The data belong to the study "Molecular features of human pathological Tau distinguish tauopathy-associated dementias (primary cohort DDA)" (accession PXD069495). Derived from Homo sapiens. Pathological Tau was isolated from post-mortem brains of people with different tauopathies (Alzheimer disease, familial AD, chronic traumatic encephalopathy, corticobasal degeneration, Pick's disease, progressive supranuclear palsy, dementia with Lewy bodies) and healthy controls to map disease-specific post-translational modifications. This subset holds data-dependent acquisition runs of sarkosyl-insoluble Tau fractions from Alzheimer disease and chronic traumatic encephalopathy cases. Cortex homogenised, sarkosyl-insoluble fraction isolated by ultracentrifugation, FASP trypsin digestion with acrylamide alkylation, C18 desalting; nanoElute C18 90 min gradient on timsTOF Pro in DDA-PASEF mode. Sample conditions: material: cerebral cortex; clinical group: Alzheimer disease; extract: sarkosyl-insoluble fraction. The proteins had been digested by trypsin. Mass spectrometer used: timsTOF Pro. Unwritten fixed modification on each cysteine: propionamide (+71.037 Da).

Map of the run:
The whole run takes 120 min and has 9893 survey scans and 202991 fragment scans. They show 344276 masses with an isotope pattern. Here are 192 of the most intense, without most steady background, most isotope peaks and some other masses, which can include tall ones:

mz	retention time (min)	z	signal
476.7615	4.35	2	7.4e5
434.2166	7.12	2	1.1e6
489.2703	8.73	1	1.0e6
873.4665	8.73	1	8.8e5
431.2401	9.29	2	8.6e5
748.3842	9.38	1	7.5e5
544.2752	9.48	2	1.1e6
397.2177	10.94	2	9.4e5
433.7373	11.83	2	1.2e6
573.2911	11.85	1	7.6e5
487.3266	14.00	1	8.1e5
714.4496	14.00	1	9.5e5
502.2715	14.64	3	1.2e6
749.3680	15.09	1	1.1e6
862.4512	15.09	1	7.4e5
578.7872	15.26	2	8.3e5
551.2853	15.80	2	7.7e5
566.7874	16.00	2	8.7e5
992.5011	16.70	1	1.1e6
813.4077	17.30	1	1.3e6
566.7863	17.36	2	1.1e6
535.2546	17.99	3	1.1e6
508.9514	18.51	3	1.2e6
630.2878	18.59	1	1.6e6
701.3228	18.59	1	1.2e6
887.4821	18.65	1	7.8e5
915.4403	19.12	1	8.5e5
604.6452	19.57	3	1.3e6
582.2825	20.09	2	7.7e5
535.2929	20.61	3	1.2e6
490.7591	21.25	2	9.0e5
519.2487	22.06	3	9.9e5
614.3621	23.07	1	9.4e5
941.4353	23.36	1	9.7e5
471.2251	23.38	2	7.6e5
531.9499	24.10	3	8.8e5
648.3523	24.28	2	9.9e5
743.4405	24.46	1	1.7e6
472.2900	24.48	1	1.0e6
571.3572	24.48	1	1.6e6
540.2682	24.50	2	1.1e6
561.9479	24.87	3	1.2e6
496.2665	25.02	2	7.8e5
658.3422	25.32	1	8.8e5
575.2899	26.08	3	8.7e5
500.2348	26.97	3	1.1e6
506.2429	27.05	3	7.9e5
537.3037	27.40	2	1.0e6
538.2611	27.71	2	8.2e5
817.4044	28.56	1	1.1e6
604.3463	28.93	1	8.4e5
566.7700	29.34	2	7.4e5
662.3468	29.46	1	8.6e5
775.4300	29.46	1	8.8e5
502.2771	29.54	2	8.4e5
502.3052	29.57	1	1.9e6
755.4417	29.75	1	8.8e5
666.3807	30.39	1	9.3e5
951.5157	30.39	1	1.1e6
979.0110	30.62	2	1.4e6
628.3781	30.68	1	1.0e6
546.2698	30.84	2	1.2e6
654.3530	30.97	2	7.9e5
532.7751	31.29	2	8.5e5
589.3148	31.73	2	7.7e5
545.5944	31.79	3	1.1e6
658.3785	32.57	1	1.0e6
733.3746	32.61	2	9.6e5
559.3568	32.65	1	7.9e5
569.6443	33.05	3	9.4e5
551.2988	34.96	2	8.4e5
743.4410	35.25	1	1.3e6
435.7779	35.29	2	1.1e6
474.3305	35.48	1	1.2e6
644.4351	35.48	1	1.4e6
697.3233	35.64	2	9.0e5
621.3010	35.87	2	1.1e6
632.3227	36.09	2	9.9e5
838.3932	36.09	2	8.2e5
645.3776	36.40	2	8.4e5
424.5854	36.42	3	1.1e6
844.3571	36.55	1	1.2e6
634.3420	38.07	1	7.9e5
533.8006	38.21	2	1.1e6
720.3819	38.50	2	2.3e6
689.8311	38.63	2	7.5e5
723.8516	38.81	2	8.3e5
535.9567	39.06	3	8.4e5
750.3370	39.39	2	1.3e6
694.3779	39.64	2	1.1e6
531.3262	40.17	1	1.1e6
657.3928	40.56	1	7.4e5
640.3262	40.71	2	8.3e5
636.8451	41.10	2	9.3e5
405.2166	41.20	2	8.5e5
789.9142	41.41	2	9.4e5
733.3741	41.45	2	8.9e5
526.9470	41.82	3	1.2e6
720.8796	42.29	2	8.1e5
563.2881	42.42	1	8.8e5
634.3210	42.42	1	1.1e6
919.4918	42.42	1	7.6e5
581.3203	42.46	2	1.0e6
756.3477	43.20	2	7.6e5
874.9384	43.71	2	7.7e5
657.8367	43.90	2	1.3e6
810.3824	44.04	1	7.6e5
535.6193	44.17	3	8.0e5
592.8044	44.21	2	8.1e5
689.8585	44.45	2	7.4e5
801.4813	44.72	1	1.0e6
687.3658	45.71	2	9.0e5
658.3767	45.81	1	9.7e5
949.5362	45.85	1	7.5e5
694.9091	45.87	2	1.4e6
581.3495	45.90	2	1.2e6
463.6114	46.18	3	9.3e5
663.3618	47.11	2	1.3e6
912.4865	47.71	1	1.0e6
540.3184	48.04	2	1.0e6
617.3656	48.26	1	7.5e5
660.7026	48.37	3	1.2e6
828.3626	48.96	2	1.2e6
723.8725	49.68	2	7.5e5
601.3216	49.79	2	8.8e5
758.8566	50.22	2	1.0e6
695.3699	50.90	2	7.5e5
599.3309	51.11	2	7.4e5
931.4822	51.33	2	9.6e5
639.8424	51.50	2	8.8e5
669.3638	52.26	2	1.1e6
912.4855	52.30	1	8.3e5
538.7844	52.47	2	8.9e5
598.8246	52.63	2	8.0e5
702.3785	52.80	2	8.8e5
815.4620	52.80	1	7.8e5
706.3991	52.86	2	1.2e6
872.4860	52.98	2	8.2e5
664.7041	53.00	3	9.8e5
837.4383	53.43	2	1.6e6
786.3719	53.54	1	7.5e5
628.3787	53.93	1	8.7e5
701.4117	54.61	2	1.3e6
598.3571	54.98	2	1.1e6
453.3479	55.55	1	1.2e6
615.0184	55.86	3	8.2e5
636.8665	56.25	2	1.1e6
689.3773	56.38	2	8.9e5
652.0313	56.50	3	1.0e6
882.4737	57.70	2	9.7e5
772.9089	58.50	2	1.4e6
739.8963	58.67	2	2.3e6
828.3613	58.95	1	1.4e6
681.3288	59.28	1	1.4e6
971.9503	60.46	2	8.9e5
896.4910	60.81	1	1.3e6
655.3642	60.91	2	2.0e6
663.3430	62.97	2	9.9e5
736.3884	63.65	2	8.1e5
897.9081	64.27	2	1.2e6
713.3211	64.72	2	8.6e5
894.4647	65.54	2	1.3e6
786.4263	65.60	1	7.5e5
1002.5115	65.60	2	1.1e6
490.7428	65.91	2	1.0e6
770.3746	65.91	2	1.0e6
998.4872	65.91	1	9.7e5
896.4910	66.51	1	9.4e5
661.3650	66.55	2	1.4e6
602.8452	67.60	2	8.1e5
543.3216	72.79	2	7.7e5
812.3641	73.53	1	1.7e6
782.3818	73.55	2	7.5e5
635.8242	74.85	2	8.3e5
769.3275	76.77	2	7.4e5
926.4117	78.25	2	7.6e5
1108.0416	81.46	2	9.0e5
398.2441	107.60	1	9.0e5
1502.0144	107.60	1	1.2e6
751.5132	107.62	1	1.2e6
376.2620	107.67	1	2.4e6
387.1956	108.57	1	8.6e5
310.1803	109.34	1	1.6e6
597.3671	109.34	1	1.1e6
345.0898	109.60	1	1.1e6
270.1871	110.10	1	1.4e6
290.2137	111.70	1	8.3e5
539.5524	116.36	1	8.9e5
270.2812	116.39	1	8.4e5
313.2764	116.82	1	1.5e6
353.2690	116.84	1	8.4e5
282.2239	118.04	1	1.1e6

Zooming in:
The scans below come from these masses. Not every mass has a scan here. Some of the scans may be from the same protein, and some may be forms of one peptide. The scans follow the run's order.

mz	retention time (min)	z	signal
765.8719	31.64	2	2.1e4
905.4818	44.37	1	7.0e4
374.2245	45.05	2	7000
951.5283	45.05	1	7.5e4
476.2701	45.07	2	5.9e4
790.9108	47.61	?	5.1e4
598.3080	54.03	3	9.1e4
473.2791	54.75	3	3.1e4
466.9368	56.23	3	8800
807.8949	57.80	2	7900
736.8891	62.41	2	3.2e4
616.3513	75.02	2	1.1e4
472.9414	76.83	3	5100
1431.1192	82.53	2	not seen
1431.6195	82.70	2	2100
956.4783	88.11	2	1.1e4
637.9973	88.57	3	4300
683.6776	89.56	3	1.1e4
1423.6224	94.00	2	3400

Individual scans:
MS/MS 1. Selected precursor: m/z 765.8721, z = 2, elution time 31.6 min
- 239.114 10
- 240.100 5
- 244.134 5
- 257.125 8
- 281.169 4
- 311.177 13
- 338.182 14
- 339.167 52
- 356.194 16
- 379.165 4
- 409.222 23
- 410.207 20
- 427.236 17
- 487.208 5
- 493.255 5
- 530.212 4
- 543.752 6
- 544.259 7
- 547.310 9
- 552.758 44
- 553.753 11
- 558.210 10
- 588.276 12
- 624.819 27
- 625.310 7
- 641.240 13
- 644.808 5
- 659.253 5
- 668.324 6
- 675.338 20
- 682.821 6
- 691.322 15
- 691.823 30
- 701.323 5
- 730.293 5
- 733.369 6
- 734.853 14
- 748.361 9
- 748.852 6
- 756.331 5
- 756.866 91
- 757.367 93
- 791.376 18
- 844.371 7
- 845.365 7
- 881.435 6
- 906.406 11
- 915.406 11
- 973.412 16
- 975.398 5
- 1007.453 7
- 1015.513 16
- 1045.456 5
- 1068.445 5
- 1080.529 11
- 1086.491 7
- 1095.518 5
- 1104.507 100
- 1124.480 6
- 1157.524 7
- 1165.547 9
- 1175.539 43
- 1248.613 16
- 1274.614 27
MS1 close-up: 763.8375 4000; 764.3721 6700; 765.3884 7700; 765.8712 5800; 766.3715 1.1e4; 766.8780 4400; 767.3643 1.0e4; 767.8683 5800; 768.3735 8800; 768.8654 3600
Putative IDs: {"QQVAPTDDETGKEL": "99%"}
From: Spectrin alpha chain, non-erythrocytic 1 (SPTAN1, Q13813)
Peak labels:
- 239.114 10 <b2-H2O>
- 240.100 5 <b2-NH3>
- 244.134 5 <?>
- 257.125 8 <b2>
- 281.169 4 <?>
- 311.177 13 <?>
- 338.182 14 <b3-H2O>
- 339.167 52 <b3-NH3>
- 356.194 16 <b3>
- 379.165 4 <?>
- 409.222 23 <b4-H2O>
- 410.207 20 <b4-NH3>
- 427.236 17 <?>
- 487.208 5 <?>
- 493.255 5 <?>
- 530.212 4 <?>
- 543.752 6 <y10-H2O++>
- 544.259 7 <y10-H2O++ M+1>
- 547.310 9 <y5>
- 552.758 44 <y10++>
- 553.753 11 <?>
- 558.210 10 <?>
- 588.276 12 <y11++>
- 624.819 27 <?>
- 625.310 7 <?>
- 641.240 13 <?>
- 644.808 5 <?>
- 659.253 5 <int PTDDET>
- 668.324 6 <?>
- 675.338 20 <?>
- 682.821 6 <?>
- 691.322 15 <b13-H2O++>
- 691.823 30 <?>
- 701.323 5 <?>
- 730.293 5 <?>
- 733.369 6 <?>
- 734.853 14 <?>
- 748.361 9 <?>
- 748.852 6 <?>
- 756.331 5 <?>
- 756.866 91 <precursor-H2O++>
- 757.367 93 <precursor-H2O++ M+1>
- 791.376 18 <y7>
- 844.371 7 <?>
- 845.365 7 <?>
- 881.435 6 <?>
- 906.406 11 <y8>
- 915.406 11 <?>
- 973.412 16 <?>
- 975.398 5 <?>
- 1007.453 7 <y9>
- 1015.513 16 <?>
- 1045.456 5 <?>
- 1068.445 5 <b10-NH3>
- 1080.529 11 <?>
- 1086.491 7 <y10-H2O>
- 1095.518 5 <?>
- 1104.507 100 <y10>
- 1124.480 6 <b11-H2O>
- 1157.524 7 <y11-H2O>
- 1165.547 9 <?>
- 1175.539 43 <y11>
- 1248.613 16 <?>
- 1274.614 27 <y12>

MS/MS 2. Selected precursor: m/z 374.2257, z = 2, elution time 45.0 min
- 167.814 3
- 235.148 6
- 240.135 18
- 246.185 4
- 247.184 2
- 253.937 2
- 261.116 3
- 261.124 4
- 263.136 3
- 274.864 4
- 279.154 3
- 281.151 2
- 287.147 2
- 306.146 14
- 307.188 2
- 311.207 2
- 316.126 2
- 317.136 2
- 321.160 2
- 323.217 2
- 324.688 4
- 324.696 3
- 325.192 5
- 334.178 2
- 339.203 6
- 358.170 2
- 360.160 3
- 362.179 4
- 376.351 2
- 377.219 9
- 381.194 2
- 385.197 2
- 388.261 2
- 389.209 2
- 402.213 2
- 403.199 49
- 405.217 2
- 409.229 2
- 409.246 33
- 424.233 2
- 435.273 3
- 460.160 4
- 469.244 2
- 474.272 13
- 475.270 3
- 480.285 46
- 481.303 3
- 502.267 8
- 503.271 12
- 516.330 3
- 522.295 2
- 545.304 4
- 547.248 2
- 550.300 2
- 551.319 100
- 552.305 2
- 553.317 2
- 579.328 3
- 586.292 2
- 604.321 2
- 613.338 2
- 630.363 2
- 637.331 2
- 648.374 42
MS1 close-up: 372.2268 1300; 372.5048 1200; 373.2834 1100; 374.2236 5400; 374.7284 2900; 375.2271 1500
Putative IDs: {"VPAAYVK": "98%"}
From: Spectrin alpha chain, non-erythrocytic 1 (SPTAN1, Q13813)
Peak labels:
- 167.814 3 <?>
- 235.148 6 <?>
- 240.135 18 <int PAA>
- 246.185 4 <y2>
- 247.184 2 <?>
- 253.937 2 <?>
- 261.116 3 <?>
- 261.124 4 <?>
- 263.136 3 <?>
- 274.864 4 <?>
- 279.154 3 <?>
- 281.151 2 <?>
- 287.147 2 <?>
- 306.146 14 <int AAY>
- 307.188 2 <?>
- 311.207 2 <a4>
- 316.126 2 <?>
- 317.136 2 <?>
- 321.160 2 <?>
- 323.217 2 <?>
- 324.688 4 <y6++>
- 324.696 3 <?>
- 325.192 5 <?>
- 334.178 2 <int AYV>
- 339.203 6 <b4>
- 358.170 2 <?>
- 360.160 3 <?>
- 362.179 4 <?>
- 376.351 2 <?>
- 377.219 9 <?>
- 381.194 2 <?>
- 385.197 2 <?>
- 388.261 2 <?>
- 389.209 2 <?>
- 402.213 2 <?>
- 403.199 49 <int PAAY>
- 405.217 2 <int AAYV>
- 409.229 2 <?>
- 409.246 33 <y3>
- 424.233 2 <?>
- 435.273 3 <?>
- 460.160 4 <?>
- 469.244 2 <?>
- 474.272 13 <a5>
- 475.270 3 <?>
- 480.285 46 <y4>
- 481.303 3 <?>
- 502.267 8 <b5>
- 503.271 12 <?>
- 516.330 3 <?>
- 522.295 2 <?>
- 545.304 4 <?>
- 547.248 2 <?>
- 550.300 2 <?>
- 551.319 100 <y5>
- 552.305 2 <?>
- 553.317 2 <?>
- 579.328 3 <?>
- 586.292 2 <?>
- 604.321 2 <?>
- 613.338 2 <?>
- 630.363 2 <?>
- 637.331 2 <?>
- 648.374 42 <y6>

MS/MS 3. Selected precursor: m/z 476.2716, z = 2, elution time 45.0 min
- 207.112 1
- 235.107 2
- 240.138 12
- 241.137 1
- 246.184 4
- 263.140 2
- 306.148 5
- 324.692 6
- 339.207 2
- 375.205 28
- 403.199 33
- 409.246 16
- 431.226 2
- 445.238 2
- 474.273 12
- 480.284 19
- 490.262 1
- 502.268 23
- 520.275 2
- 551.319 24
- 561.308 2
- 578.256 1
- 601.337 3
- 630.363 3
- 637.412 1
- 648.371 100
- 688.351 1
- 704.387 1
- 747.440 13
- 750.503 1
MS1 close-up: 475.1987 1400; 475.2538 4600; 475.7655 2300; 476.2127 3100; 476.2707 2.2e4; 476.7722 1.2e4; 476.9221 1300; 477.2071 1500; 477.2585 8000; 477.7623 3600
Against scan 2, this peptide measures about 204.09 Da heavier. The two peak together, so the shorter may have broken off the longer in the ion source. Shared peaks include scan 2's y2, y3, y4, y5, y6 and y6++.
Putative IDs: {"GFVPAAYVK": "99%"}
From: Spectrin alpha chain, non-erythrocytic 1 (SPTAN1, Q13813)
Peak labels:
- 207.112 1 <int AY-CO>
- 235.107 2 <int AY>
- 240.138 12 <?>
- 241.137 1 <?>
- 246.184 4 <y2>
- 263.140 2 <int YV>
- 306.148 5 <int AAY>
- 324.692 6 <y6++>
- 339.207 2 <?>
- 375.205 28 <?>
- 403.199 33 <int PAAY>
- 409.246 16 <y3>
- 431.226 2 <?>
- 445.238 2 <?>
- 474.273 12 <?>
- 480.284 19 <y4>
- 490.262 1 <?>
- 502.268 23 <int PAAYV>
- 520.275 2 <?>
- 551.319 24 <y5>
- 561.308 2 <?>
- 578.256 1 <?>
- 601.337 3 <?>
- 630.363 3 <?>
- 637.412 1 <?>
- 648.371 100 <y6>
- 688.351 1 <b7-H2O>
- 704.387 1 <?>
- 747.440 13 <y7>
- 750.503 1 <?>

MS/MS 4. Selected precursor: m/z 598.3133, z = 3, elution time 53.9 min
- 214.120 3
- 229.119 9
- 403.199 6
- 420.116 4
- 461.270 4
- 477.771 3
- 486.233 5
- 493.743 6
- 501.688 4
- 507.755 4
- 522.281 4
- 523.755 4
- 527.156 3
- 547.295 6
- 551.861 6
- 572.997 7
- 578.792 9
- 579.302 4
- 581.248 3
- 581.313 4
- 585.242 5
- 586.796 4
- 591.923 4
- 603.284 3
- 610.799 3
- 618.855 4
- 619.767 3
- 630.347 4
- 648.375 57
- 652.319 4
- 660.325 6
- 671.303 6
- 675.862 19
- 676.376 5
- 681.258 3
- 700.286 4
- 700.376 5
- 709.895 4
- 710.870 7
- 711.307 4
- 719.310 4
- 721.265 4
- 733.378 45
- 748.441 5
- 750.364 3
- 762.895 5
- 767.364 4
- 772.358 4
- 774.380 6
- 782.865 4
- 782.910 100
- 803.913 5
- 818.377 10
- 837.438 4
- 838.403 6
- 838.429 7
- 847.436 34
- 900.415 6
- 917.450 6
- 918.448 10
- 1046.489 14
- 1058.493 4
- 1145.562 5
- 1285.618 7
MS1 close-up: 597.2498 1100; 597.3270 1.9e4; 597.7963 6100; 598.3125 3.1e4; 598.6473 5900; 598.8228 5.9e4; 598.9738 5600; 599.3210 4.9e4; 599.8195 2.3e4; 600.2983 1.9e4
Putative IDs: {"VEVN(deam)DRQGFVPAAYVK": "90%"}
From: Spectrin alpha chain, non-erythrocytic 1 (SPTAN1, Q13813)
Peak labels:
- 214.120 3 <?>
- 229.119 9 <b2>
- 403.199 6 <int PAAY>
- 420.116 4 <?>
- 461.270 4 <?>
- 477.771 3 <?>
- 486.233 5 <int VN(deam)DR>
- 493.743 6 <?>
- 501.688 4 <?>
- 507.755 4 <?>
- 522.281 4 <y14+++>
- 523.755 4 <b9++>
- 527.156 3 <?>
- 547.295 6 <?>
- 551.861 6 <?>
- 572.997 7 <?>
- 578.792 9 <?>
- 579.302 4 <?>
- 581.248 3 <?>
- 581.313 4 <?>
- 585.242 5 <?>
- 586.796 4 <?>
- 591.923 4 <?>
- 603.284 3 <?>
- 610.799 3 <?>
- 618.855 4 <?>
- 619.767 3 <?>
- 630.347 4 <?>
- 648.375 57 <y6>
- 652.319 4 <?>
- 660.325 6 <?>
- 671.303 6 <?>
- 675.862 19 <y12++>
- 676.376 5 <?>
- 681.258 3 <?>
- 700.286 4 <?>
- 700.376 5 <?>
- 709.895 4 <?>
- 710.870 7 <?>
- 711.307 4 <?>
- 719.310 4 <?>
- 721.265 4 <?>
- 733.378 45 <y13++>
- 748.441 5 <?>
- 750.364 3 <?>
- 762.895 5 <?>
- 767.364 4 <?>
- 772.358 4 <?>
- 774.380 6 <b14++>
- 782.865 4 <?>
- 782.910 100 <y14++>
- 803.913 5 <?>
- 818.377 10 <?>
- 837.438 4 <?>
- 838.403 6 <?>
- 838.429 7 <y15-H2O++>
- 847.436 34 <y15++>
- 900.415 6 <?>
- 917.450 6 <?>
- 918.448 10 <?>
- 1046.489 14 <b9>
- 1058.493 4 <?>
- 1145.562 5 <b10>
- 1285.618 7 <?>

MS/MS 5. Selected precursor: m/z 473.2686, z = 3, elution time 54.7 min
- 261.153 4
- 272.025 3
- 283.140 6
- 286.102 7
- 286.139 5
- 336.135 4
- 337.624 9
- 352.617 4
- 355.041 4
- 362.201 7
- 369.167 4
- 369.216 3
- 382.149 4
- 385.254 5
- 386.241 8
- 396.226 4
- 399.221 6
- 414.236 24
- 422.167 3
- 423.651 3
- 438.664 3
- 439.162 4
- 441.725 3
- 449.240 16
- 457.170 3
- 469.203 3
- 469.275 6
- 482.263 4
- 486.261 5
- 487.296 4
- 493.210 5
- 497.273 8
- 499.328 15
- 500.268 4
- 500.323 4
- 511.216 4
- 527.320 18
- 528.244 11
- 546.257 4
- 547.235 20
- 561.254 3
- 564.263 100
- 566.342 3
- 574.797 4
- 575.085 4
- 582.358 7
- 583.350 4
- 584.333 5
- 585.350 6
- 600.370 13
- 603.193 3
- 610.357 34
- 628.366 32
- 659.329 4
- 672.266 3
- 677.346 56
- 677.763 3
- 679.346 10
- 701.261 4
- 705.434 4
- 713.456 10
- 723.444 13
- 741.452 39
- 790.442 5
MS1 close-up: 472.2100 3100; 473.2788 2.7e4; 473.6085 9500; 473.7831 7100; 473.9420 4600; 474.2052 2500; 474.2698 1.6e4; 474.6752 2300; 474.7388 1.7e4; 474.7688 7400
Putative IDs: {"KGDILTLLN(deam)STNK": "99%"}
From: Spectrin alpha chain, non-erythrocytic 1 (SPTAN1, Q13813)
Peak labels:
- 261.153 4 <y2>
- 272.025 3 <?>
- 283.140 6 <b3-H2O>
- 286.102 7 <?>
- 286.139 5 <int GDI>
- 336.135 4 <?>
- 337.624 9 <?>
- 352.617 4 <?>
- 355.041 4 <?>
- 362.201 7 <y3>
- 369.167 4 <?>
- 369.216 3 <?>
- 382.149 4 <?>
- 385.254 5 <?>
- 386.241 8 <a4>
- 396.226 4 <b4-H2O>
- 399.221 6 <?>
- 414.236 24 <b4>
- 422.167 3 <?>
- 423.651 3 <?>
- 438.664 3 <?>
- 439.162 4 <?>
- 441.725 3 <?>
- 449.240 16 <y4>
- 457.170 3 <?>
- 469.203 3 <?>
- 469.275 6 <?>
- 482.263 4 <?>
- 486.261 5 <?>
- 487.296 4 <?>
- 493.210 5 <?>
- 497.273 8 <?>
- 499.328 15 <a5>
- 500.268 4 <?>
- 500.323 4 <?>
- 511.216 4 <?>
- 527.320 18 <b5>
- 528.244 11 <?>
- 546.257 4 <y5-H2O>
- 547.235 20 <y5-NH3>
- 561.254 3 <?>
- 564.263 100 <y5>
- 566.342 3 <?>
- 574.797 4 <?>
- 575.085 4 <?>
- 582.358 7 <?>
- 583.350 4 <?>
- 584.333 5 <?>
- 585.350 6 <?>
- 600.370 13 <a6>
- 603.193 3 <?>
- 610.357 34 <b6-H2O>
- 628.366 32 <b6>
- 659.329 4 <y6-H2O>
- 672.266 3 <?>
- 677.346 56 <y6>
- 677.763 3 <?>
- 679.346 10 <?>
- 701.261 4 <?>
- 705.434 4 <?>
- 713.456 10 <a7>
- 723.444 13 <b7-H2O>
- 741.452 39 <b7>
- 790.442 5 <y7>

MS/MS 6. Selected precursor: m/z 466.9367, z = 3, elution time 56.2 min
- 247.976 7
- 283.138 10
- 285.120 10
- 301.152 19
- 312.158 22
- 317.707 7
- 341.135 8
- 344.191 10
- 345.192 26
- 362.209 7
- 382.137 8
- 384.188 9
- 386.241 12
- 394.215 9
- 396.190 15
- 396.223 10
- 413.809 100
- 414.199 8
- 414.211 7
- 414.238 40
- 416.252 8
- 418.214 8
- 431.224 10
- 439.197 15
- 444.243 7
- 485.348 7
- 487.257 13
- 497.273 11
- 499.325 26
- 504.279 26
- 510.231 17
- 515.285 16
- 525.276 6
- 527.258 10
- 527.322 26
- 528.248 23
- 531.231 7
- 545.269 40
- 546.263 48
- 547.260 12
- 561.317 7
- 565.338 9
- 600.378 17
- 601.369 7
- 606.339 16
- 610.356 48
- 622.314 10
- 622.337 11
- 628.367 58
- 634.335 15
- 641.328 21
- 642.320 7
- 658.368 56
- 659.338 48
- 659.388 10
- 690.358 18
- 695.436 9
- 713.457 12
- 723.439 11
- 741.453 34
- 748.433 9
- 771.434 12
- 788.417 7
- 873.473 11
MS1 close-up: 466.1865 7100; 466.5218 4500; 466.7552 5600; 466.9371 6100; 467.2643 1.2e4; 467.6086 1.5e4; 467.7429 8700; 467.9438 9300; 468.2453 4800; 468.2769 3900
Relative to scan 5, this peptide measures about 19.00 Da lighter. Recurring here: that scan's b4, b5, b6 and b7. Moved by the same mass: scan 5's y5 to 545.269, y7 to 771.434.
Putative IDs: {"KGDILTLLNST(-h2o)NK": "55%", "KGDILTLLNS(-h2o)TNK": "35%"}
Positional isomers that this scan does not fully resolve.
From: Spectrin alpha chain, non-erythrocytic 1 (SPTAN1, Q13813)
Peak labels (first sequence):
- 247.976 7 <?>
- 283.138 10 <b3-H2O>
- 285.120 10 <int NST(-h2o)>
- 301.152 19 <b3>
- 312.158 22 <?>
- 317.707 7 <?>
- 341.135 8 <?>
- 344.191 10 <y3>
- 345.192 26 <?>
- 362.209 7 <?>
- 382.137 8 <?>
- 384.188 9 <?>
- 386.241 12 <a4>
- 394.215 9 <?>
- 396.190 15 <?>
- 396.223 10 <b4-H2O>
- 413.809 100 <?>
- 414.199 8 <y4-NH3>
- 414.211 7 <?>
- 414.238 40 <b4>
- 416.252 8 <?>
- 418.214 8 <?>
- 431.224 10 <y4>
- 439.197 15 <?>
- 444.243 7 <?>
- 485.348 7 <?>
- 487.257 13 <?>
- 497.273 11 <?>
- 499.325 26 <a5>
- 504.279 26 <?>
- 510.231 17 <?>
- 515.285 16 <?>
- 525.276 6 <?>
- 527.258 10 <y5-H2O>
- 527.322 26 <b5>
- 528.248 23 <y5-NH3>
- 531.231 7 <?>
- 545.269 40 <y5>
- 546.263 48 <?>
- 547.260 12 <?>
- 561.317 7 <b11-NH3++>
- 565.338 9 <?>
- 600.378 17 <?>
- 601.369 7 <?>
- 606.339 16 <?>
- 610.356 48 <b6-H2O>
- 622.314 10 <?>
- 622.337 11 <?>
- 628.367 58 <b6>
- 634.335 15 <?>
- 641.328 21 <y6-NH3>
- 642.320 7 <?>
- 658.368 56 <?>
- 659.338 48 <?>
- 659.388 10 <?>
- 690.358 18 <?>
- 695.436 9 <?>
- 713.457 12 <a7>
- 723.439 11 <b7-H2O>
- 741.453 34 <b7>
- 748.433 9 <?>
- 771.434 12 <y7>
- 788.417 7 <?>
- 873.473 11 <?>

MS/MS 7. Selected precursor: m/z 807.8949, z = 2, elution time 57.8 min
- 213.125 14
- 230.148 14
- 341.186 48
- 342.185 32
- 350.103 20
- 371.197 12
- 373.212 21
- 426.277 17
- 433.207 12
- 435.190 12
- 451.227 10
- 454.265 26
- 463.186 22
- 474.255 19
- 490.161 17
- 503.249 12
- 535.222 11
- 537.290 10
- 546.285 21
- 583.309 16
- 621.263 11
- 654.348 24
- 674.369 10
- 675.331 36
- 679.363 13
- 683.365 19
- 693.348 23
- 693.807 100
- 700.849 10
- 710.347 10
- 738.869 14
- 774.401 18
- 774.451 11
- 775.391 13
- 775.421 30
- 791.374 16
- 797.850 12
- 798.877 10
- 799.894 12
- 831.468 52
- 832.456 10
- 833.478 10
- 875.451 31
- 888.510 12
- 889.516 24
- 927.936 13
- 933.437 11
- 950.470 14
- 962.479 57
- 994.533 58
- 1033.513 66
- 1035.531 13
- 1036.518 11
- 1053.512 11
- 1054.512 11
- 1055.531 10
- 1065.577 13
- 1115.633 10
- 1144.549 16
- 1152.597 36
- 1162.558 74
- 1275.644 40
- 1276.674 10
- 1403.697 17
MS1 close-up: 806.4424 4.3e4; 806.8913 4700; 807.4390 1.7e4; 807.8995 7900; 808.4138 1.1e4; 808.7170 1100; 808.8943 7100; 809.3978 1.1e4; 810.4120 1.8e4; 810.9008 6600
Putative IDs: {"M(ox)SDLSAYGSSIQALR": "90%"}
From: Spectrin alpha chain, non-erythrocytic 1 (SPTAN1, Q13813)
Peak labels:
- 213.125 14 <?>
- 230.148 14 <?>
- 341.186 48 <?>
- 342.185 32 <?>
- 350.103 20 <b3>
- 371.197 12 <?>
- 373.212 21 <?>
- 426.277 17 <?>
- 433.207 12 <?>
- 435.190 12 <a4>
- 451.227 10 <?>
- 454.265 26 <?>
- 463.186 22 <b4>
- 474.255 19 <?>
- 490.161 17 <?>
- 503.249 12 <?>
- 535.222 11 <?>
- 537.290 10 <?>
- 546.285 21 <?>
- 583.309 16 <?>
- 621.263 11 <b6>
- 654.348 24 <?>
- 674.369 10 <?>
- 675.331 36 <?>
- 679.363 13 <?>
- 683.365 19 <?>
- 693.348 23 <?>
- 693.807 100 <?>
- 700.849 10 <?>
- 710.347 10 <?>
- 738.869 14 <?>
- 774.401 18 <?>
- 774.451 11 <y7>
- 775.391 13 <?>
- 775.421 30 <?>
- 791.374 16 <?>
- 797.850 12 <?>
- 798.877 10 <precursor-H2O++>
- 799.894 12 <?>
- 831.468 52 <y8>
- 832.456 10 <?>
- 833.478 10 <?>
- 875.451 31 <?>
- 888.510 12 <?>
- 889.516 24 <?>
- 927.936 13 <?>
- 933.437 11 <?>
- 950.470 14 <?>
- 962.479 57 <?>
- 994.533 58 <y9>
- 1033.513 66 <?>
- 1035.531 13 <?>
- 1036.518 11 <?>
- 1053.512 11 <?>
- 1054.512 11 <?>
- 1055.531 10 <?>
- 1065.577 13 <y10>
- 1115.633 10 <?>
- 1144.549 16 <?>
- 1152.597 36 <y11>
- 1162.558 74 <?>
- 1275.644 40 <?>
- 1276.674 10 <?>
- 1403.697 17 <?>

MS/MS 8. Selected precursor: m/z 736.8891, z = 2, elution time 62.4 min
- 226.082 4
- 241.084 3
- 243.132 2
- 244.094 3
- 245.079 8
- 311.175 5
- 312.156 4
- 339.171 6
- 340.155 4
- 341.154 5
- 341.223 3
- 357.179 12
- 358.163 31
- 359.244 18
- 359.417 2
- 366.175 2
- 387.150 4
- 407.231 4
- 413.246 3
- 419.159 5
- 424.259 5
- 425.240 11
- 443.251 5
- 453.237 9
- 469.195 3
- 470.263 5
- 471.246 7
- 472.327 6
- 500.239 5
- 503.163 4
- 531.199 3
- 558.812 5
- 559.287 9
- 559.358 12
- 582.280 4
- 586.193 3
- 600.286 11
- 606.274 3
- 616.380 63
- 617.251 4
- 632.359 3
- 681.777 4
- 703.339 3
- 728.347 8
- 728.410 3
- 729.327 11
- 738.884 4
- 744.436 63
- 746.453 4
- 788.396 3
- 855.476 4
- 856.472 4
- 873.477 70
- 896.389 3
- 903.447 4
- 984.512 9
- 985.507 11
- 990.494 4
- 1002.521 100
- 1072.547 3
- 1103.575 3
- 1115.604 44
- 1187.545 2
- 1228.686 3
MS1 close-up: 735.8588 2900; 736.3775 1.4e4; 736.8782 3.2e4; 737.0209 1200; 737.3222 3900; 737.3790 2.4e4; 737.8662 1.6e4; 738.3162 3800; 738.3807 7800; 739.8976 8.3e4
Putative IDs: {"EN(deam)LLEEQGSIALR": "95%"}
From: Spectrin alpha chain, non-erythrocytic 1 (SPTAN1, Q13813)
Peak labels:
- 226.082 4 <?>
- 241.084 3 <?>
- 243.132 2 <?>
- 244.094 3 <?>
- 245.079 8 <b2>
- 311.175 5 <?>
- 312.156 4 <?>
- 339.171 6 <?>
- 340.155 4 <b3-H2O>
- 341.154 5 <?>
- 341.223 3 <?>
- 357.179 12 <?>
- 358.163 31 <b3>
- 359.244 18 <y3>
- 359.417 2 <?>
- 366.175 2 <?>
- 387.150 4 <int EEQ>
- 407.231 4 <?>
- 413.246 3 <?>
- 419.159 5 <?>
- 424.259 5 <?>
- 425.240 11 <?>
- 443.251 5 <a4>
- 453.237 9 <b4-H2O>
- 469.195 3 <?>
- 470.263 5 <?>
- 471.246 7 <b4>
- 472.327 6 <y4>
- 500.239 5 <int LEEQ>
- 503.163 4 <?>
- 531.199 3 <?>
- 558.812 5 <?>
- 559.287 9 <?>
- 559.358 12 <y5>
- 582.280 4 <b5-H2O>
- 586.193 3 <?>
- 600.286 11 <b5>
- 606.274 3 <?>
- 616.380 63 <y6>
- 617.251 4 <?>
- 632.359 3 <?>
- 681.777 4 <?>
- 703.339 3 <?>
- 728.347 8 <?>
- 728.410 3 <?>
- 729.327 11 <b6>
- 738.884 4 <?>
- 744.436 63 <y7>
- 746.453 4 <?>
- 788.396 3 <?>
- 855.476 4 <y8-H2O>
- 856.472 4 <y8-H2O M+1>
- 873.477 70 <y8>
- 896.389 3 <b8-H2O>
- 903.447 4 <?>
- 984.512 9 <y9-H2O>
- 985.507 11 <y9-NH3>
- 990.494 4 <?>
- 1002.521 100 <y9>
- 1072.547 3 <?>
- 1103.575 3 <?>
- 1115.604 44 <y10>
- 1187.545 2 <?>
- 1228.686 3 <y11>

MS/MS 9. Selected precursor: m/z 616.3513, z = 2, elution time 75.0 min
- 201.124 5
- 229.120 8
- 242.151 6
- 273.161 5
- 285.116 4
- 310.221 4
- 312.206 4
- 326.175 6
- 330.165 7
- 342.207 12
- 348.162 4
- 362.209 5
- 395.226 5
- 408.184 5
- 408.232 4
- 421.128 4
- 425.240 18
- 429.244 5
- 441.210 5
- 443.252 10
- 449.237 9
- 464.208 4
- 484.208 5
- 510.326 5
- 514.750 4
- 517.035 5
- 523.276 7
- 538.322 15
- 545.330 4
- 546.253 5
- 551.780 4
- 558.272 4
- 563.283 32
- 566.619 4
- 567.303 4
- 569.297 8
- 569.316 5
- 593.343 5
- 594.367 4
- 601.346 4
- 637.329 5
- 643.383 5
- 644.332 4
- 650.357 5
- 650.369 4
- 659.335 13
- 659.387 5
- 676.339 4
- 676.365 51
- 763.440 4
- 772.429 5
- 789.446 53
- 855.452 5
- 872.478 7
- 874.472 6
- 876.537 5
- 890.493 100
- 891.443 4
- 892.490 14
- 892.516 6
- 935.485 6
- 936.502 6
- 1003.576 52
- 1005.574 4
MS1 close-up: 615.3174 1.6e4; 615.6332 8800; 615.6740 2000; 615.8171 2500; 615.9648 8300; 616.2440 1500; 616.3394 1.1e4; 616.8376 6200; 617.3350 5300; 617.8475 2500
Putative IDs: {"DILTLLNSTNK": "99%"}
From: Spectrin alpha chain, non-erythrocytic 1 (SPTAN1, Q13813)
Peak labels:
- 201.124 5 <a2>
- 229.120 8 <b2>
- 242.151 6 <?>
- 273.161 5 <?>
- 285.116 4 <?>
- 310.221 4 <?>
- 312.206 4 <?>
- 326.175 6 <?>
- 330.165 7 <y6-NH3++>
- 342.207 12 <b3>
- 348.162 4 <?>
- 362.209 5 <y3>
- 395.226 5 <y7++>
- 408.184 5 <?>
- 408.232 4 <?>
- 421.128 4 <?>
- 425.240 18 <b4-H2O>
- 429.244 5 <?>
- 441.210 5 <?>
- 443.252 10 <b4>
- 449.237 9 <y4>
- 464.208 4 <?>
- 484.208 5 <?>
- 510.326 5 <?>
- 514.750 4 <?>
- 517.035 5 <?>
- 523.276 7 <?>
- 538.322 15 <b5-H2O>
- 545.330 4 <?>
- 546.253 5 <y5-NH3>
- 551.780 4 <?>
- 558.272 4 <?>
- 563.283 32 <y5>
- 566.619 4 <?>
- 567.303 4 <?>
- 569.297 8 <?>
- 569.316 5 <?>
- 593.343 5 <?>
- 594.367 4 <?>
- 601.346 4 <?>
- 637.329 5 <?>
- 643.383 5 <?>
- 644.332 4 <?>
- 650.357 5 <?>
- 650.369 4 <?>
- 659.335 13 <y6-NH3>
- 659.387 5 <?>
- 676.339 4 <?>
- 676.365 51 <y6>
- 763.440 4 <?>
- 772.429 5 <y7-NH3>
- 789.446 53 <y7>
- 855.452 5 <?>
- 872.478 7 <y8-H2O>
- 874.472 6 <?>
- 876.537 5 <?>
- 890.493 100 <y8>
- 891.443 4 <?>
- 892.490 14 <?>
- 892.516 6 <?>
- 935.485 6 <?>
- 936.502 6 <?>
- 1003.576 52 <y9>
- 1005.574 4 <?>

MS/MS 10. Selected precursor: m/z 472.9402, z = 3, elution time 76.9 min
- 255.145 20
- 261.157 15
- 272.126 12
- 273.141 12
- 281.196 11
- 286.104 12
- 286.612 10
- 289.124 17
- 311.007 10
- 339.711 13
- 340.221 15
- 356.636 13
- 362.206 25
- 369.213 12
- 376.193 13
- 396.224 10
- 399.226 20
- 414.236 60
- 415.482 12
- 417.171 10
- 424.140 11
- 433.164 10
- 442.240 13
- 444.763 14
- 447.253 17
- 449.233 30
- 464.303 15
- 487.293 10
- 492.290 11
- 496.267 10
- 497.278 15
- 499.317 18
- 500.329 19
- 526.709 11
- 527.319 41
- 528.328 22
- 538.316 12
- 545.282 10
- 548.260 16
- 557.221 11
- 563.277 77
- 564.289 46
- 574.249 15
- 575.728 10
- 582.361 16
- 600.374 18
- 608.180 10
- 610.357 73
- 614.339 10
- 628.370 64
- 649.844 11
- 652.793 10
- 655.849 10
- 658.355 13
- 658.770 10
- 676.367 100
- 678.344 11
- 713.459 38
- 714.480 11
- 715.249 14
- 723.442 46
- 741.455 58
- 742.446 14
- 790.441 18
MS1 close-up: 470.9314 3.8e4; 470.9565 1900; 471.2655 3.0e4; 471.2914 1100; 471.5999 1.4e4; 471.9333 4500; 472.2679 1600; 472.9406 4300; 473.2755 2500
Compared with scan 5, this peptide measures about 0.99 Da lighter. Recurring here: scan 5's b4, b5, b6, b7, y2, y3 and y4. Shifted by that mass: scan 5's y5 to 563.277, y6 to 676.367.
Putative IDs: {"KGDILTLLNSTNK": "99%"}
From: Spectrin alpha chain, non-erythrocytic 1 (SPTAN1, Q13813)
Peak labels:
- 255.145 20 <?>
- 261.157 15 <y2>
- 272.126 12 <?>
- 273.141 12 <y5-H2O++>
- 281.196 11 <?>
- 286.104 12 <?>
- 286.612 10 <?>
- 289.124 17 <?>
- 311.007 10 <?>
- 339.711 13 <?>
- 340.221 15 <?>
- 356.636 13 <?>
- 362.206 25 <y3>
- 369.213 12 <?>
- 376.193 13 <?>
- 396.224 10 <b4-H2O>
- 399.226 20 <int GDIL>
- 414.236 60 <b4>
- 415.482 12 <?>
- 417.171 10 <?>
- 424.140 11 <?>
- 433.164 10 <?>
- 442.240 13 <?>
- 444.763 14 <?>
- 447.253 17 <?>
- 449.233 30 <y4>
- 464.303 15 <?>
- 487.293 10 <?>
- 492.290 11 <?>
- 496.267 10 <?>
- 497.278 15 <?>
- 499.317 18 <?>
- 500.329 19 <?>
- 526.709 11 <?>
- 527.319 41 <b5>
- 528.328 22 <?>
- 538.316 12 <?>
- 545.282 10 <?>
- 548.260 16 <?>
- 557.221 11 <?>
- 563.277 77 <y5>
- 564.289 46 <?>
- 574.249 15 <?>
- 575.728 10 <?>
- 582.361 16 <?>
- 600.374 18 <a6>
- 608.180 10 <?>
- 610.357 73 <b6-H2O>
- 614.339 10 <?>
- 628.370 64 <b6>
- 649.844 11 <?>
- 652.793 10 <?>
- 655.849 10 <?>
- 658.355 13 <y6-H2O>
- 658.770 10 <?>
- 676.367 100 <y6>
- 678.344 11 <?>
- 713.459 38 <a7>
- 714.480 11 <?>
- 715.249 14 <?>
- 723.442 46 <b7-H2O>
- 741.455 58 <b7>
- 742.446 14 <?>
- 790.441 18 <?>

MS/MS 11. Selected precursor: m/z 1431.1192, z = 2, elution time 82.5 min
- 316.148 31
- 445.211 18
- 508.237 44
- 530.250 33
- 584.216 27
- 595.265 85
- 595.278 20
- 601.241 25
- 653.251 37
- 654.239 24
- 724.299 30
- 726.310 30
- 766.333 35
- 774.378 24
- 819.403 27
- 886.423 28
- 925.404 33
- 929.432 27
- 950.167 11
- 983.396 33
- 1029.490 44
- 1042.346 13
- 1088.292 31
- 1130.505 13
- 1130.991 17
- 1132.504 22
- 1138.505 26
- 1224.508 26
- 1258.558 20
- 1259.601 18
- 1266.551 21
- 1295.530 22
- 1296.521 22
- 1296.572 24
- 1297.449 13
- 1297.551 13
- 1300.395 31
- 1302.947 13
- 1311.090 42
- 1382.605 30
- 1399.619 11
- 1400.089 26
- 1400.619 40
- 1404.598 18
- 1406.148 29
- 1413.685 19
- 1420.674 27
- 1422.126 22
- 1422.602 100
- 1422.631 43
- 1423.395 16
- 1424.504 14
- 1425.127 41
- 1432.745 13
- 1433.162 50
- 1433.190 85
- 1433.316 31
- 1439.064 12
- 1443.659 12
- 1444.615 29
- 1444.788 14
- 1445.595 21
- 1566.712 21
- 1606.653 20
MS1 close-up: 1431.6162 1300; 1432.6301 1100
Putative IDs: {"QDLEDSLQAQQYFADANEAESWM(ox)R": "90%"}
From: Spectrin alpha chain, non-erythrocytic 1 (SPTAN1, Q13813)
Peak labels:
- 316.148 31 <int DSL>
- 445.211 18 <?>
- 508.237 44 <y3>
- 530.250 33 <?>
- 584.216 27 <b5-NH3>
- 595.265 85 <y4>
- 595.278 20 <?>
- 601.241 25 <b5>
- 653.251 37 <?>
- 654.239 24 <?>
- 724.299 30 <y5>
- 726.310 30 <?>
- 766.333 35 <?>
- 774.378 24 <?>
- 819.403 27 <?>
- 886.423 28 <?>
- 925.404 33 <?>
- 929.432 27 <b8>
- 950.167 11 <?>
- 983.396 33 <?>
- 1029.490 44 <?>
- 1042.346 13 <?>
- 1088.292 31 <?>
- 1130.505 13 <?>
- 1130.991 17 <y19++>
- 1132.504 22 <?>
- 1138.505 26 <?>
- 1224.508 26 <y10>
- 1258.558 20 <?>
- 1259.601 18 <?>
- 1266.551 21 <?>
- 1295.530 22 <y11>
- 1296.521 22 <?>
- 1296.572 24 <?>
- 1297.449 13 <?>
- 1297.551 13 <?>
- 1300.395 31 <?>
- 1302.947 13 <?>
- 1311.090 42 <?>
- 1382.605 30 <?>
- 1399.619 11 <?>
- 1400.089 26 <?>
- 1400.619 40 <?>
- 1404.598 18 <?>
- 1406.148 29 <?>
- 1413.685 19 <?>
- 1420.674 27 <?>
- 1422.126 22 <precursor-H2O++>
- 1422.602 100 <precursor-NH3++>
- 1422.631 43 <precursor-H2O++ M+1>
- 1423.395 16 <?>
- 1424.504 14 <?>
- 1425.127 41 <?>
- 1432.745 13 <?>
- 1433.162 50 <?>
- 1433.190 85 <?>
- 1433.316 31 <?>
- 1439.064 12 <?>
- 1443.659 12 <?>
- 1444.615 29 <?>
- 1444.788 14 <?>
- 1445.595 21 <?>
- 1566.712 21 <b13>
- 1606.653 20 <?>

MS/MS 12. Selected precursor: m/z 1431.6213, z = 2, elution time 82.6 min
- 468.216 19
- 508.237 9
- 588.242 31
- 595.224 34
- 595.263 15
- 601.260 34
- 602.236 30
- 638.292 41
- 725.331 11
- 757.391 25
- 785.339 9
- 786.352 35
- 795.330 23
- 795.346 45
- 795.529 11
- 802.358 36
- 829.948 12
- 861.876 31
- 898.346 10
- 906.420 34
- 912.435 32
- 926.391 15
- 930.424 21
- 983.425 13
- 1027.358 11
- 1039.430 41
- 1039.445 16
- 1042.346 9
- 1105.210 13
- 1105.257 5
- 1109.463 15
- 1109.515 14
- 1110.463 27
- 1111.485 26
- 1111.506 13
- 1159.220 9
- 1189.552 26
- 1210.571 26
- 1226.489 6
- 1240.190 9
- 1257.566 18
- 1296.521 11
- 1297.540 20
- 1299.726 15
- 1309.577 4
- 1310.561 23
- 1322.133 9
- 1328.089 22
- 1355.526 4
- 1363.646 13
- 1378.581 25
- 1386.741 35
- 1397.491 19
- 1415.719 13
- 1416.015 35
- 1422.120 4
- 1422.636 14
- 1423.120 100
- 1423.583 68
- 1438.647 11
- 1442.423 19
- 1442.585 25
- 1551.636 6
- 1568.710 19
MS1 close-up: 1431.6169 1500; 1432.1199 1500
Putative IDs: {"Q(deam)DLEDSLQAQQYFADANEAESWM(ox)R": "40%", "Q(deam)DLEDSLQAQQYFADANEAESW(ox)MR": "5%"}
Positional isomers that this scan does not fully resolve.
From: Spectrin alpha chain, non-erythrocytic 1 (SPTAN1, Q13813), if the peptide is right
Peak labels (first sequence):
- 468.216 19 <?>
- 508.237 9 <y3>
- 588.242 31 <?>
- 595.224 34 <?>
- 595.263 15 <y4>
- 601.260 34 <?>
- 602.236 30 <b5>
- 638.292 41 <?>
- 725.331 11 <?>
- 757.391 25 <?>
- 785.339 9 <?>
- 786.352 35 <?>
- 795.330 23 <?>
- 795.346 45 <y6>
- 795.529 11 <?>
- 802.358 36 <b7>
- 829.948 12 <?>
- 861.876 31 <?>
- 898.346 10 <?>
- 906.420 34 <?>
- 912.435 32 <?>
- 926.391 15 <?>
- 930.424 21 <?>
- 983.425 13 <b9-H2O>
- 1027.358 11 <?>
- 1039.430 41 <?>
- 1039.445 16 <?>
- 1042.346 9 <?>
- 1105.210 13 <?>
- 1105.257 5 <?>
- 1109.463 15 <y9>
- 1109.515 14 <?>
- 1110.463 27 <?>
- 1111.485 26 <b10-H2O>
- 1111.506 13 <?>
- 1159.220 9 <?>
- 1189.552 26 <?>
- 1210.571 26 <?>
- 1226.489 6 <?>
- 1240.190 9 <?>
- 1257.566 18 <b11>
- 1296.521 11 <?>
- 1297.540 20 <?>
- 1299.726 15 <?>
- 1309.577 4 <y22++>
- 1310.561 23 <?>
- 1322.133 9 <?>
- 1328.089 22 <?>
- 1355.526 4 <?>
- 1363.646 13 <?>
- 1378.581 25 <?>
- 1386.741 35 <?>
- 1397.491 19 <?>
- 1415.719 13 <?>
- 1416.015 35 <?>
- 1422.120 4 <?>
- 1422.636 14 <?>
- 1423.120 100 <precursor-NH3++>
- 1423.583 68 <?>
- 1438.647 11 <?>
- 1442.423 19 <?>
- 1442.585 25 <y12>
- 1551.636 6 <?>
- 1568.710 19 <?>

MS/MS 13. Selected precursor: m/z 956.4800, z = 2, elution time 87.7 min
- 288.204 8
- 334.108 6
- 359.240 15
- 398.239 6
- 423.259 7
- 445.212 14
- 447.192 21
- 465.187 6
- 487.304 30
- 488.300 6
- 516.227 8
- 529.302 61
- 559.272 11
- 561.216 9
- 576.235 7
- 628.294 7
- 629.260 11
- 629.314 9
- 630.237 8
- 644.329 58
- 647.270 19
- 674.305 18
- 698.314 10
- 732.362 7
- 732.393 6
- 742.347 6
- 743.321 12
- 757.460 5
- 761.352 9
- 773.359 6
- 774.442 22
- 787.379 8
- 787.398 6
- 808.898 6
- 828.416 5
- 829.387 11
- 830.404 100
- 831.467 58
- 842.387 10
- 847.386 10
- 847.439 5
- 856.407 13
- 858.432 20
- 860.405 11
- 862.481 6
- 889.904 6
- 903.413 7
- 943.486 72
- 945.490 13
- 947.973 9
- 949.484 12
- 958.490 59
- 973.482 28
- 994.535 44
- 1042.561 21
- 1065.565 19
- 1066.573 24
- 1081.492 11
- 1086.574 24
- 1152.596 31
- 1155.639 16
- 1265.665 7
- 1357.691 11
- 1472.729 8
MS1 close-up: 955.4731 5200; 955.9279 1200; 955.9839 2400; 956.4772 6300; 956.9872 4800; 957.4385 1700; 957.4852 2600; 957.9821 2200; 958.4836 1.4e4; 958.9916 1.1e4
Relative to scan 7, the neutral mass is about 297.17 Da heavier. The peaks in common include scan 7's y7, y8, y9, y10 and y11. Shifted by that mass: that scan's b3 to 647.270 (b6 here).
Putative IDs: {"EALMSDLSAYGSSIQALR": "99%"}
From: Spectrin alpha chain, non-erythrocytic 1 (SPTAN1, Q13813)
Peak labels:
- 288.204 8 <y2>
- 334.108 6 <int MSD>
- 359.240 15 <y3>
- 398.239 6 <?>
- 423.259 7 <?>
- 445.212 14 <b4>
- 447.192 21 <int LMSD>
- 465.187 6 <?>
- 487.304 30 <y4>
- 488.300 6 <?>
- 516.227 8 <?>
- 529.302 61 <?>
- 559.272 11 <?>
- 561.216 9 <?>
- 576.235 7 <?>
- 628.294 7 <?>
- 629.260 11 <b6-H2O>
- 629.314 9 <?>
- 630.237 8 <?>
- 644.329 58 <?>
- 647.270 19 <b6>
- 674.305 18 <?>
- 698.314 10 <?>
- 732.362 7 <?>
- 732.393 6 <?>
- 742.347 6 <b7-H2O>
- 743.321 12 <?>
- 757.460 5 <?>
- 761.352 9 <?>
- 773.359 6 <?>
- 774.442 22 <y7>
- 787.379 8 <?>
- 787.398 6 <?>
- 808.898 6 <?>
- 828.416 5 <?>
- 829.387 11 <b8-H2O>
- 830.404 100 <?>
- 831.467 58 <y8>
- 842.387 10 <?>
- 847.386 10 <b8>
- 847.439 5 <y16-H2O++>
- 856.407 13 <?>
- 858.432 20 <?>
- 860.405 11 <?>
- 862.481 6 <?>
- 889.904 6 <?>
- 903.413 7 <?>
- 943.486 72 <?>
- 945.490 13 <?>
- 947.973 9 <precursor-NH3++>
- 949.484 12 <?>
- 958.490 59 <?>
- 973.482 28 <?>
- 994.535 44 <y9>
- 1042.561 21 <?>
- 1065.565 19 <y10>
- 1066.573 24 <y10 M+1>
- 1081.492 11 <b10>
- 1086.574 24 <?>
- 1152.596 31 <y11>
- 1155.639 16 <?>
- 1265.665 7 <y12>
- 1357.691 11 <?>
- 1472.729 8 <?>

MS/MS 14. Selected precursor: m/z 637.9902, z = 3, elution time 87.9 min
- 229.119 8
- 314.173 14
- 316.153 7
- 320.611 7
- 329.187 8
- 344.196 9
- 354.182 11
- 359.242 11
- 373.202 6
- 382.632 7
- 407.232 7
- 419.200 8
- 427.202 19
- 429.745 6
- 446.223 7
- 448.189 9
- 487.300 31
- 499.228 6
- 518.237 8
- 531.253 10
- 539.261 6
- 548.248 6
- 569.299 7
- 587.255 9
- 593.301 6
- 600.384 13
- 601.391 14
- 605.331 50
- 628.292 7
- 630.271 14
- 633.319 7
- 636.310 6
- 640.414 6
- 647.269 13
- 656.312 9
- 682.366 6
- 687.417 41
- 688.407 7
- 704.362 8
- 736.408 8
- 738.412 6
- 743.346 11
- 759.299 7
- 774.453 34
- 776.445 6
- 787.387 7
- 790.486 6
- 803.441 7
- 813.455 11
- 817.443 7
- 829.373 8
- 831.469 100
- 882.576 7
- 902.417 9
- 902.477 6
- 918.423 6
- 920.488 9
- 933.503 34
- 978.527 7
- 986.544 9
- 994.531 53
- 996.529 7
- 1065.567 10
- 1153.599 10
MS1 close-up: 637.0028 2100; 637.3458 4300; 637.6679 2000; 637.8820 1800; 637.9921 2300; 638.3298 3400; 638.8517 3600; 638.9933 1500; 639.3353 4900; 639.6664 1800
Same neutral mass as scan 13, in a different charge state and at about the same time. The peaks in common include that scan's b6, y3, y4, y7, y8, y9 and y10.
Putative IDs: {"EALMSDLSAYGSSIQALR": "99%"}
From: Spectrin alpha chain, non-erythrocytic 1 (SPTAN1, Q13813)
Peak labels:
- 229.119 8 <int DL>
- 314.173 14 <b3>
- 316.153 7 <int SDL>
- 320.611 7 <?>
- 329.187 8 <?>
- 344.196 9 <?>
- 354.182 11 <?>
- 359.242 11 <y3>
- 373.202 6 <?>
- 382.632 7 <?>
- 407.232 7 <y8-H2O++>
- 419.200 8 <?>
- 427.202 19 <b4-H2O>
- 429.745 6 <?>
- 446.223 7 <?>
- 448.189 9 <?>
- 487.300 31 <y4>
- 499.228 6 <?>
- 518.237 8 <?>
- 531.253 10 <?>
- 539.261 6 <?>
- 548.248 6 <?>
- 569.299 7 <?>
- 587.255 9 <?>
- 593.301 6 <?>
- 600.384 13 <y5>
- 601.391 14 <?>
- 605.331 50 <?>
- 628.292 7 <?>
- 630.271 14 <?>
- 633.319 7 <?>
- 636.310 6 <?>
- 640.414 6 <?>
- 647.269 13 <b6>
- 656.312 9 <?>
- 682.366 6 <?>
- 687.417 41 <y6>
- 688.407 7 <?>
- 704.362 8 <?>
- 736.408 8 <?>
- 738.412 6 <?>
- 743.346 11 <?>
- 759.299 7 <?>
- 774.453 34 <y7>
- 776.445 6 <?>
- 787.387 7 <?>
- 790.486 6 <?>
- 803.441 7 <?>
- 813.455 11 <y8-H2O>
- 817.443 7 <?>
- 829.373 8 <b8-H2O>
- 831.469 100 <y8>
- 882.576 7 <?>
- 902.417 9 <?>
- 902.477 6 <?>
- 918.423 6 <b9>
- 920.488 9 <?>
- 933.503 34 <?>
- 978.527 7 <?>
- 986.544 9 <?>
- 994.531 53 <y9>
- 996.529 7 <?>
- 1065.567 10 <y10>
- 1153.599 10 <?>

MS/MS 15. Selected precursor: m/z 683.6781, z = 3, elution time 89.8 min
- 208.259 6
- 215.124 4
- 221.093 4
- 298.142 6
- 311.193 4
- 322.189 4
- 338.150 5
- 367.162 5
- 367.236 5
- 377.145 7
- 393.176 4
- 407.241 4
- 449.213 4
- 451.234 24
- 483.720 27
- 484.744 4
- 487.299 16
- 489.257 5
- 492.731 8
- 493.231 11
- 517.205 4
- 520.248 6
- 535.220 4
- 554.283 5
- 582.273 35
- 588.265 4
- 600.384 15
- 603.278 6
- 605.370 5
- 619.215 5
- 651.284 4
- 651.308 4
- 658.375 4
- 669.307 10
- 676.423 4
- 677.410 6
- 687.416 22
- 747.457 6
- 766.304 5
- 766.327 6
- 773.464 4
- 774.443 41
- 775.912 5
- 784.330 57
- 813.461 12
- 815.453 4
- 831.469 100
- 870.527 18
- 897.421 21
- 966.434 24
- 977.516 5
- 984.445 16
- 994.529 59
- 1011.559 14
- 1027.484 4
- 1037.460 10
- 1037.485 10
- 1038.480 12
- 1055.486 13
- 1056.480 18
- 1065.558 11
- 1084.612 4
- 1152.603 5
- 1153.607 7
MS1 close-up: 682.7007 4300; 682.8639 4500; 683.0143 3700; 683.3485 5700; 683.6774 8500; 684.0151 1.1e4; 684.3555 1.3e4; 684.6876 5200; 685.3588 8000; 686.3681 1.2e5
Against scan 14, this peptide measures about 137.06 Da heavier. Recurring here: that scan's y4, y5, y6, y7, y8, y9 and y10. Moved by the same mass: that scan's b3 to 451.234 (b4 here), b6 to 784.330 (b7 here), b9 to 1055.486 (b10 here).
Putative IDs: {"HEALMSDLSAYGSSIQALR": "99%"}
From: Spectrin alpha chain, non-erythrocytic 1 (SPTAN1, Q13813)
Peak labels:
- 208.259 6 <?>
- 215.124 4 <?>
- 221.093 4 <int YG>
- 298.142 6 <?>
- 311.193 4 <?>
- 322.189 4 <?>
- 338.150 5 <b3>
- 367.162 5 <?>
- 367.236 5 <?>
- 377.145 7 <?>
- 393.176 4 <?>
- 407.241 4 <?>
- 449.213 4 <b8++>
- 451.234 24 <b4>
- 483.720 27 <b9-H2O++>
- 484.744 4 <?>
- 487.299 16 <y4>
- 489.257 5 <y9-NH3++>
- 492.731 8 <b9++>
- 493.231 11 <?>
- 517.205 4 <?>
- 520.248 6 <?>
- 535.220 4 <?>
- 554.283 5 <?>
- 582.273 35 <b5>
- 588.265 4 <?>
- 600.384 15 <y5>
- 603.278 6 <?>
- 605.370 5 <?>
- 619.215 5 <?>
- 651.284 4 <b6-H2O>
- 651.308 4 <?>
- 658.375 4 <?>
- 669.307 10 <b6>
- 676.423 4 <?>
- 677.410 6 <?>
- 687.416 22 <y6>
- 747.457 6 <?>
- 766.304 5 <?>
- 766.327 6 <b7-H2O>
- 773.464 4 <?>
- 774.443 41 <y7>
- 775.912 5 <?>
- 784.330 57 <b7>
- 813.461 12 <y8-H2O>
- 815.453 4 <?>
- 831.469 100 <y8>
- 870.527 18 <?>
- 897.421 21 <b8>
- 966.434 24 <b9-H2O>
- 977.516 5 <y9-NH3>
- 984.445 16 <b9>
- 994.529 59 <y9>
- 1011.559 14 <?>
- 1027.484 4 <a10>
- 1037.460 10 <b10-H2O>
- 1037.485 10 <?>
- 1038.480 12 <?>
- 1055.486 13 <b10>
- 1056.480 18 <?>
- 1065.558 11 <y10>
- 1084.612 4 <?>
- 1152.603 5 <y11>
- 1153.607 7 <?>

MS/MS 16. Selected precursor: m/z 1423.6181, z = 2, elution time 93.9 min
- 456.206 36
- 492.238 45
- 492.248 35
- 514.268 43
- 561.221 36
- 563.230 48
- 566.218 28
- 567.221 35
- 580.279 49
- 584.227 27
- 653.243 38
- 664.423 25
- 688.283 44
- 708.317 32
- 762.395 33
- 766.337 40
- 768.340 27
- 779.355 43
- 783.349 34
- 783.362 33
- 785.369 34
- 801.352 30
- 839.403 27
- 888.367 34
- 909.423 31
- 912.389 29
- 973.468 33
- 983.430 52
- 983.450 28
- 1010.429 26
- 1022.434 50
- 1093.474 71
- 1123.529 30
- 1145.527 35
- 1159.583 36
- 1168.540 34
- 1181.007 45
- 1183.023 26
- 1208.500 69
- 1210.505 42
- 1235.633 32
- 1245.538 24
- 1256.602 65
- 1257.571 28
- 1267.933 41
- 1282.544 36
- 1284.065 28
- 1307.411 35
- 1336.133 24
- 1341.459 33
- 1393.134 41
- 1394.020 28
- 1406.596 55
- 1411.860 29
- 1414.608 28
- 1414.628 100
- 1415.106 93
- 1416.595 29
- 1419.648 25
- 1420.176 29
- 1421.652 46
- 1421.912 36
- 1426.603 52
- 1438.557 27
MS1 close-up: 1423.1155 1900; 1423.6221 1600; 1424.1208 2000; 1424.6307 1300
Putative IDs: {"QDLEDSLQAQQ(deam)YFADANEAESWMR": "35%", "QDLEDSLQAQ(deam)QYFADANEAESWMR": "25%", "QDLEDSLQ(deam)AQQYFADANEAESWMR": "25%", "QDLEDSLQAQQYFADANEAESWMR selected as M+1": "10%"}
From: Spectrin alpha chain, non-erythrocytic 1 (SPTAN1, Q13813)
Peak labels (first sequence):
- 456.206 36 <?>
- 492.238 45 <y3>
- 492.248 35 <?>
- 514.268 43 <?>
- 561.221 36 <?>
- 563.230 48 <?>
- 566.218 28 <?>
- 567.221 35 <?>
- 580.279 49 <?>
- 584.227 27 <b5-NH3>
- 653.243 38 <?>
- 664.423 25 <?>
- 688.283 44 <b6>
- 708.317 32 <y5>
- 762.395 33 <?>
- 766.337 40 <?>
- 768.340 27 <?>
- 779.355 43 <y6>
- 783.349 34 <b7-H2O>
- 783.362 33 <?>
- 785.369 34 <?>
- 801.352 30 <b7>
- 839.403 27 <?>
- 888.367 34 <?>
- 909.423 31 <?>
- 912.389 29 <b8-NH3>
- 973.468 33 <?>
- 983.430 52 <b9-NH3>
- 983.450 28 <?>
- 1010.429 26 <?>
- 1022.434 50 <y8>
- 1093.474 71 <y9>
- 1123.529 30 <?>
- 1145.527 35 <?>
- 1159.583 36 <?>
- 1168.540 34 <?>
- 1181.007 45 <y20++>
- 1183.023 26 <?>
- 1208.500 69 <y10>
- 1210.505 42 <?>
- 1235.633 32 <?>
- 1245.538 24 <y21++>
- 1256.602 65 <?>
- 1257.571 28 <b11>
- 1267.933 41 <?>
- 1282.544 36 <?>
- 1284.065 28 <?>
- 1307.411 35 <?>
- 1336.133 24 <?>
- 1341.459 33 <?>
- 1393.134 41 <?>
- 1394.020 28 <?>
- 1406.596 55 <?>
- 1411.860 29 <?>
- 1414.608 28 <precursor-H2O++>
- 1414.628 100 <?>
- 1415.106 93 <precursor-NH3++>
- 1416.595 29 <?>
- 1419.648 25 <?>
- 1420.176 29 <?>
- 1421.652 46 <?>
- 1421.912 36 <?>
- 1426.603 52 <y12>
- 1438.557 27 <?>

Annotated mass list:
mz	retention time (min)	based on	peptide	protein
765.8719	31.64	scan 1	QQVAPTDDETGKEL	SPTAN1
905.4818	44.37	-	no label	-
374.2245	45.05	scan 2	VPAAYVK	SPTAN1
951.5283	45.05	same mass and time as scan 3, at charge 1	GFVPAAYVK	SPTAN1
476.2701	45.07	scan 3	GFVPAAYVK	SPTAN1
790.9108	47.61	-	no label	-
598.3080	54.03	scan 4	VEVN(deam)DRQGFVPAAYVK	SPTAN1
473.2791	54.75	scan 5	KGDILTLLN(deam)STNK	SPTAN1
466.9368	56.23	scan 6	KGDILTLLNST(-h2o)NK (site uncertain)	SPTAN1
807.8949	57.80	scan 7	M(ox)SDLSAYGSSIQALR	SPTAN1
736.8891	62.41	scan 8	EN(deam)LLEEQGSIALR	SPTAN1
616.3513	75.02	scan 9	DILTLLNSTNK	SPTAN1
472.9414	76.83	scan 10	KGDILTLLNSTNK	SPTAN1
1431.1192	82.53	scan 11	QDLEDSLQAQQYFADANEAESWM(ox)R	SPTAN1
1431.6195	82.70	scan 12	Q(deam)DLEDSLQAQQYFADANEAESWM(ox)R (only a guess)	SPTAN1, if the peptide is right
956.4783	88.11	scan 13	EALMSDLSAYGSSIQALR	SPTAN1
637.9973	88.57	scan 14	EALMSDLSAYGSSIQALR	SPTAN1
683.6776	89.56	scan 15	HEALMSDLSAYGSSIQALR	SPTAN1
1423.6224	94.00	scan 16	QDLEDSLQAQQ(deam)YFADANEAESWMR (modification uncertain)	SPTAN1

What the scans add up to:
- Scans 1, 2, 3, 4, 5, 6, 7, 8, 9, 10, 11, 13, 14, 15 and 16: 11 peptides of Spectrin alpha chain, non-erythrocytic 1 (SPTAN1, Q13813). These scans cover residues 884-907, 932-950, 958-971, 990-1002, 1007-1022 and 1033-1045 of its 2472 residues. Scan 12 may belong here too.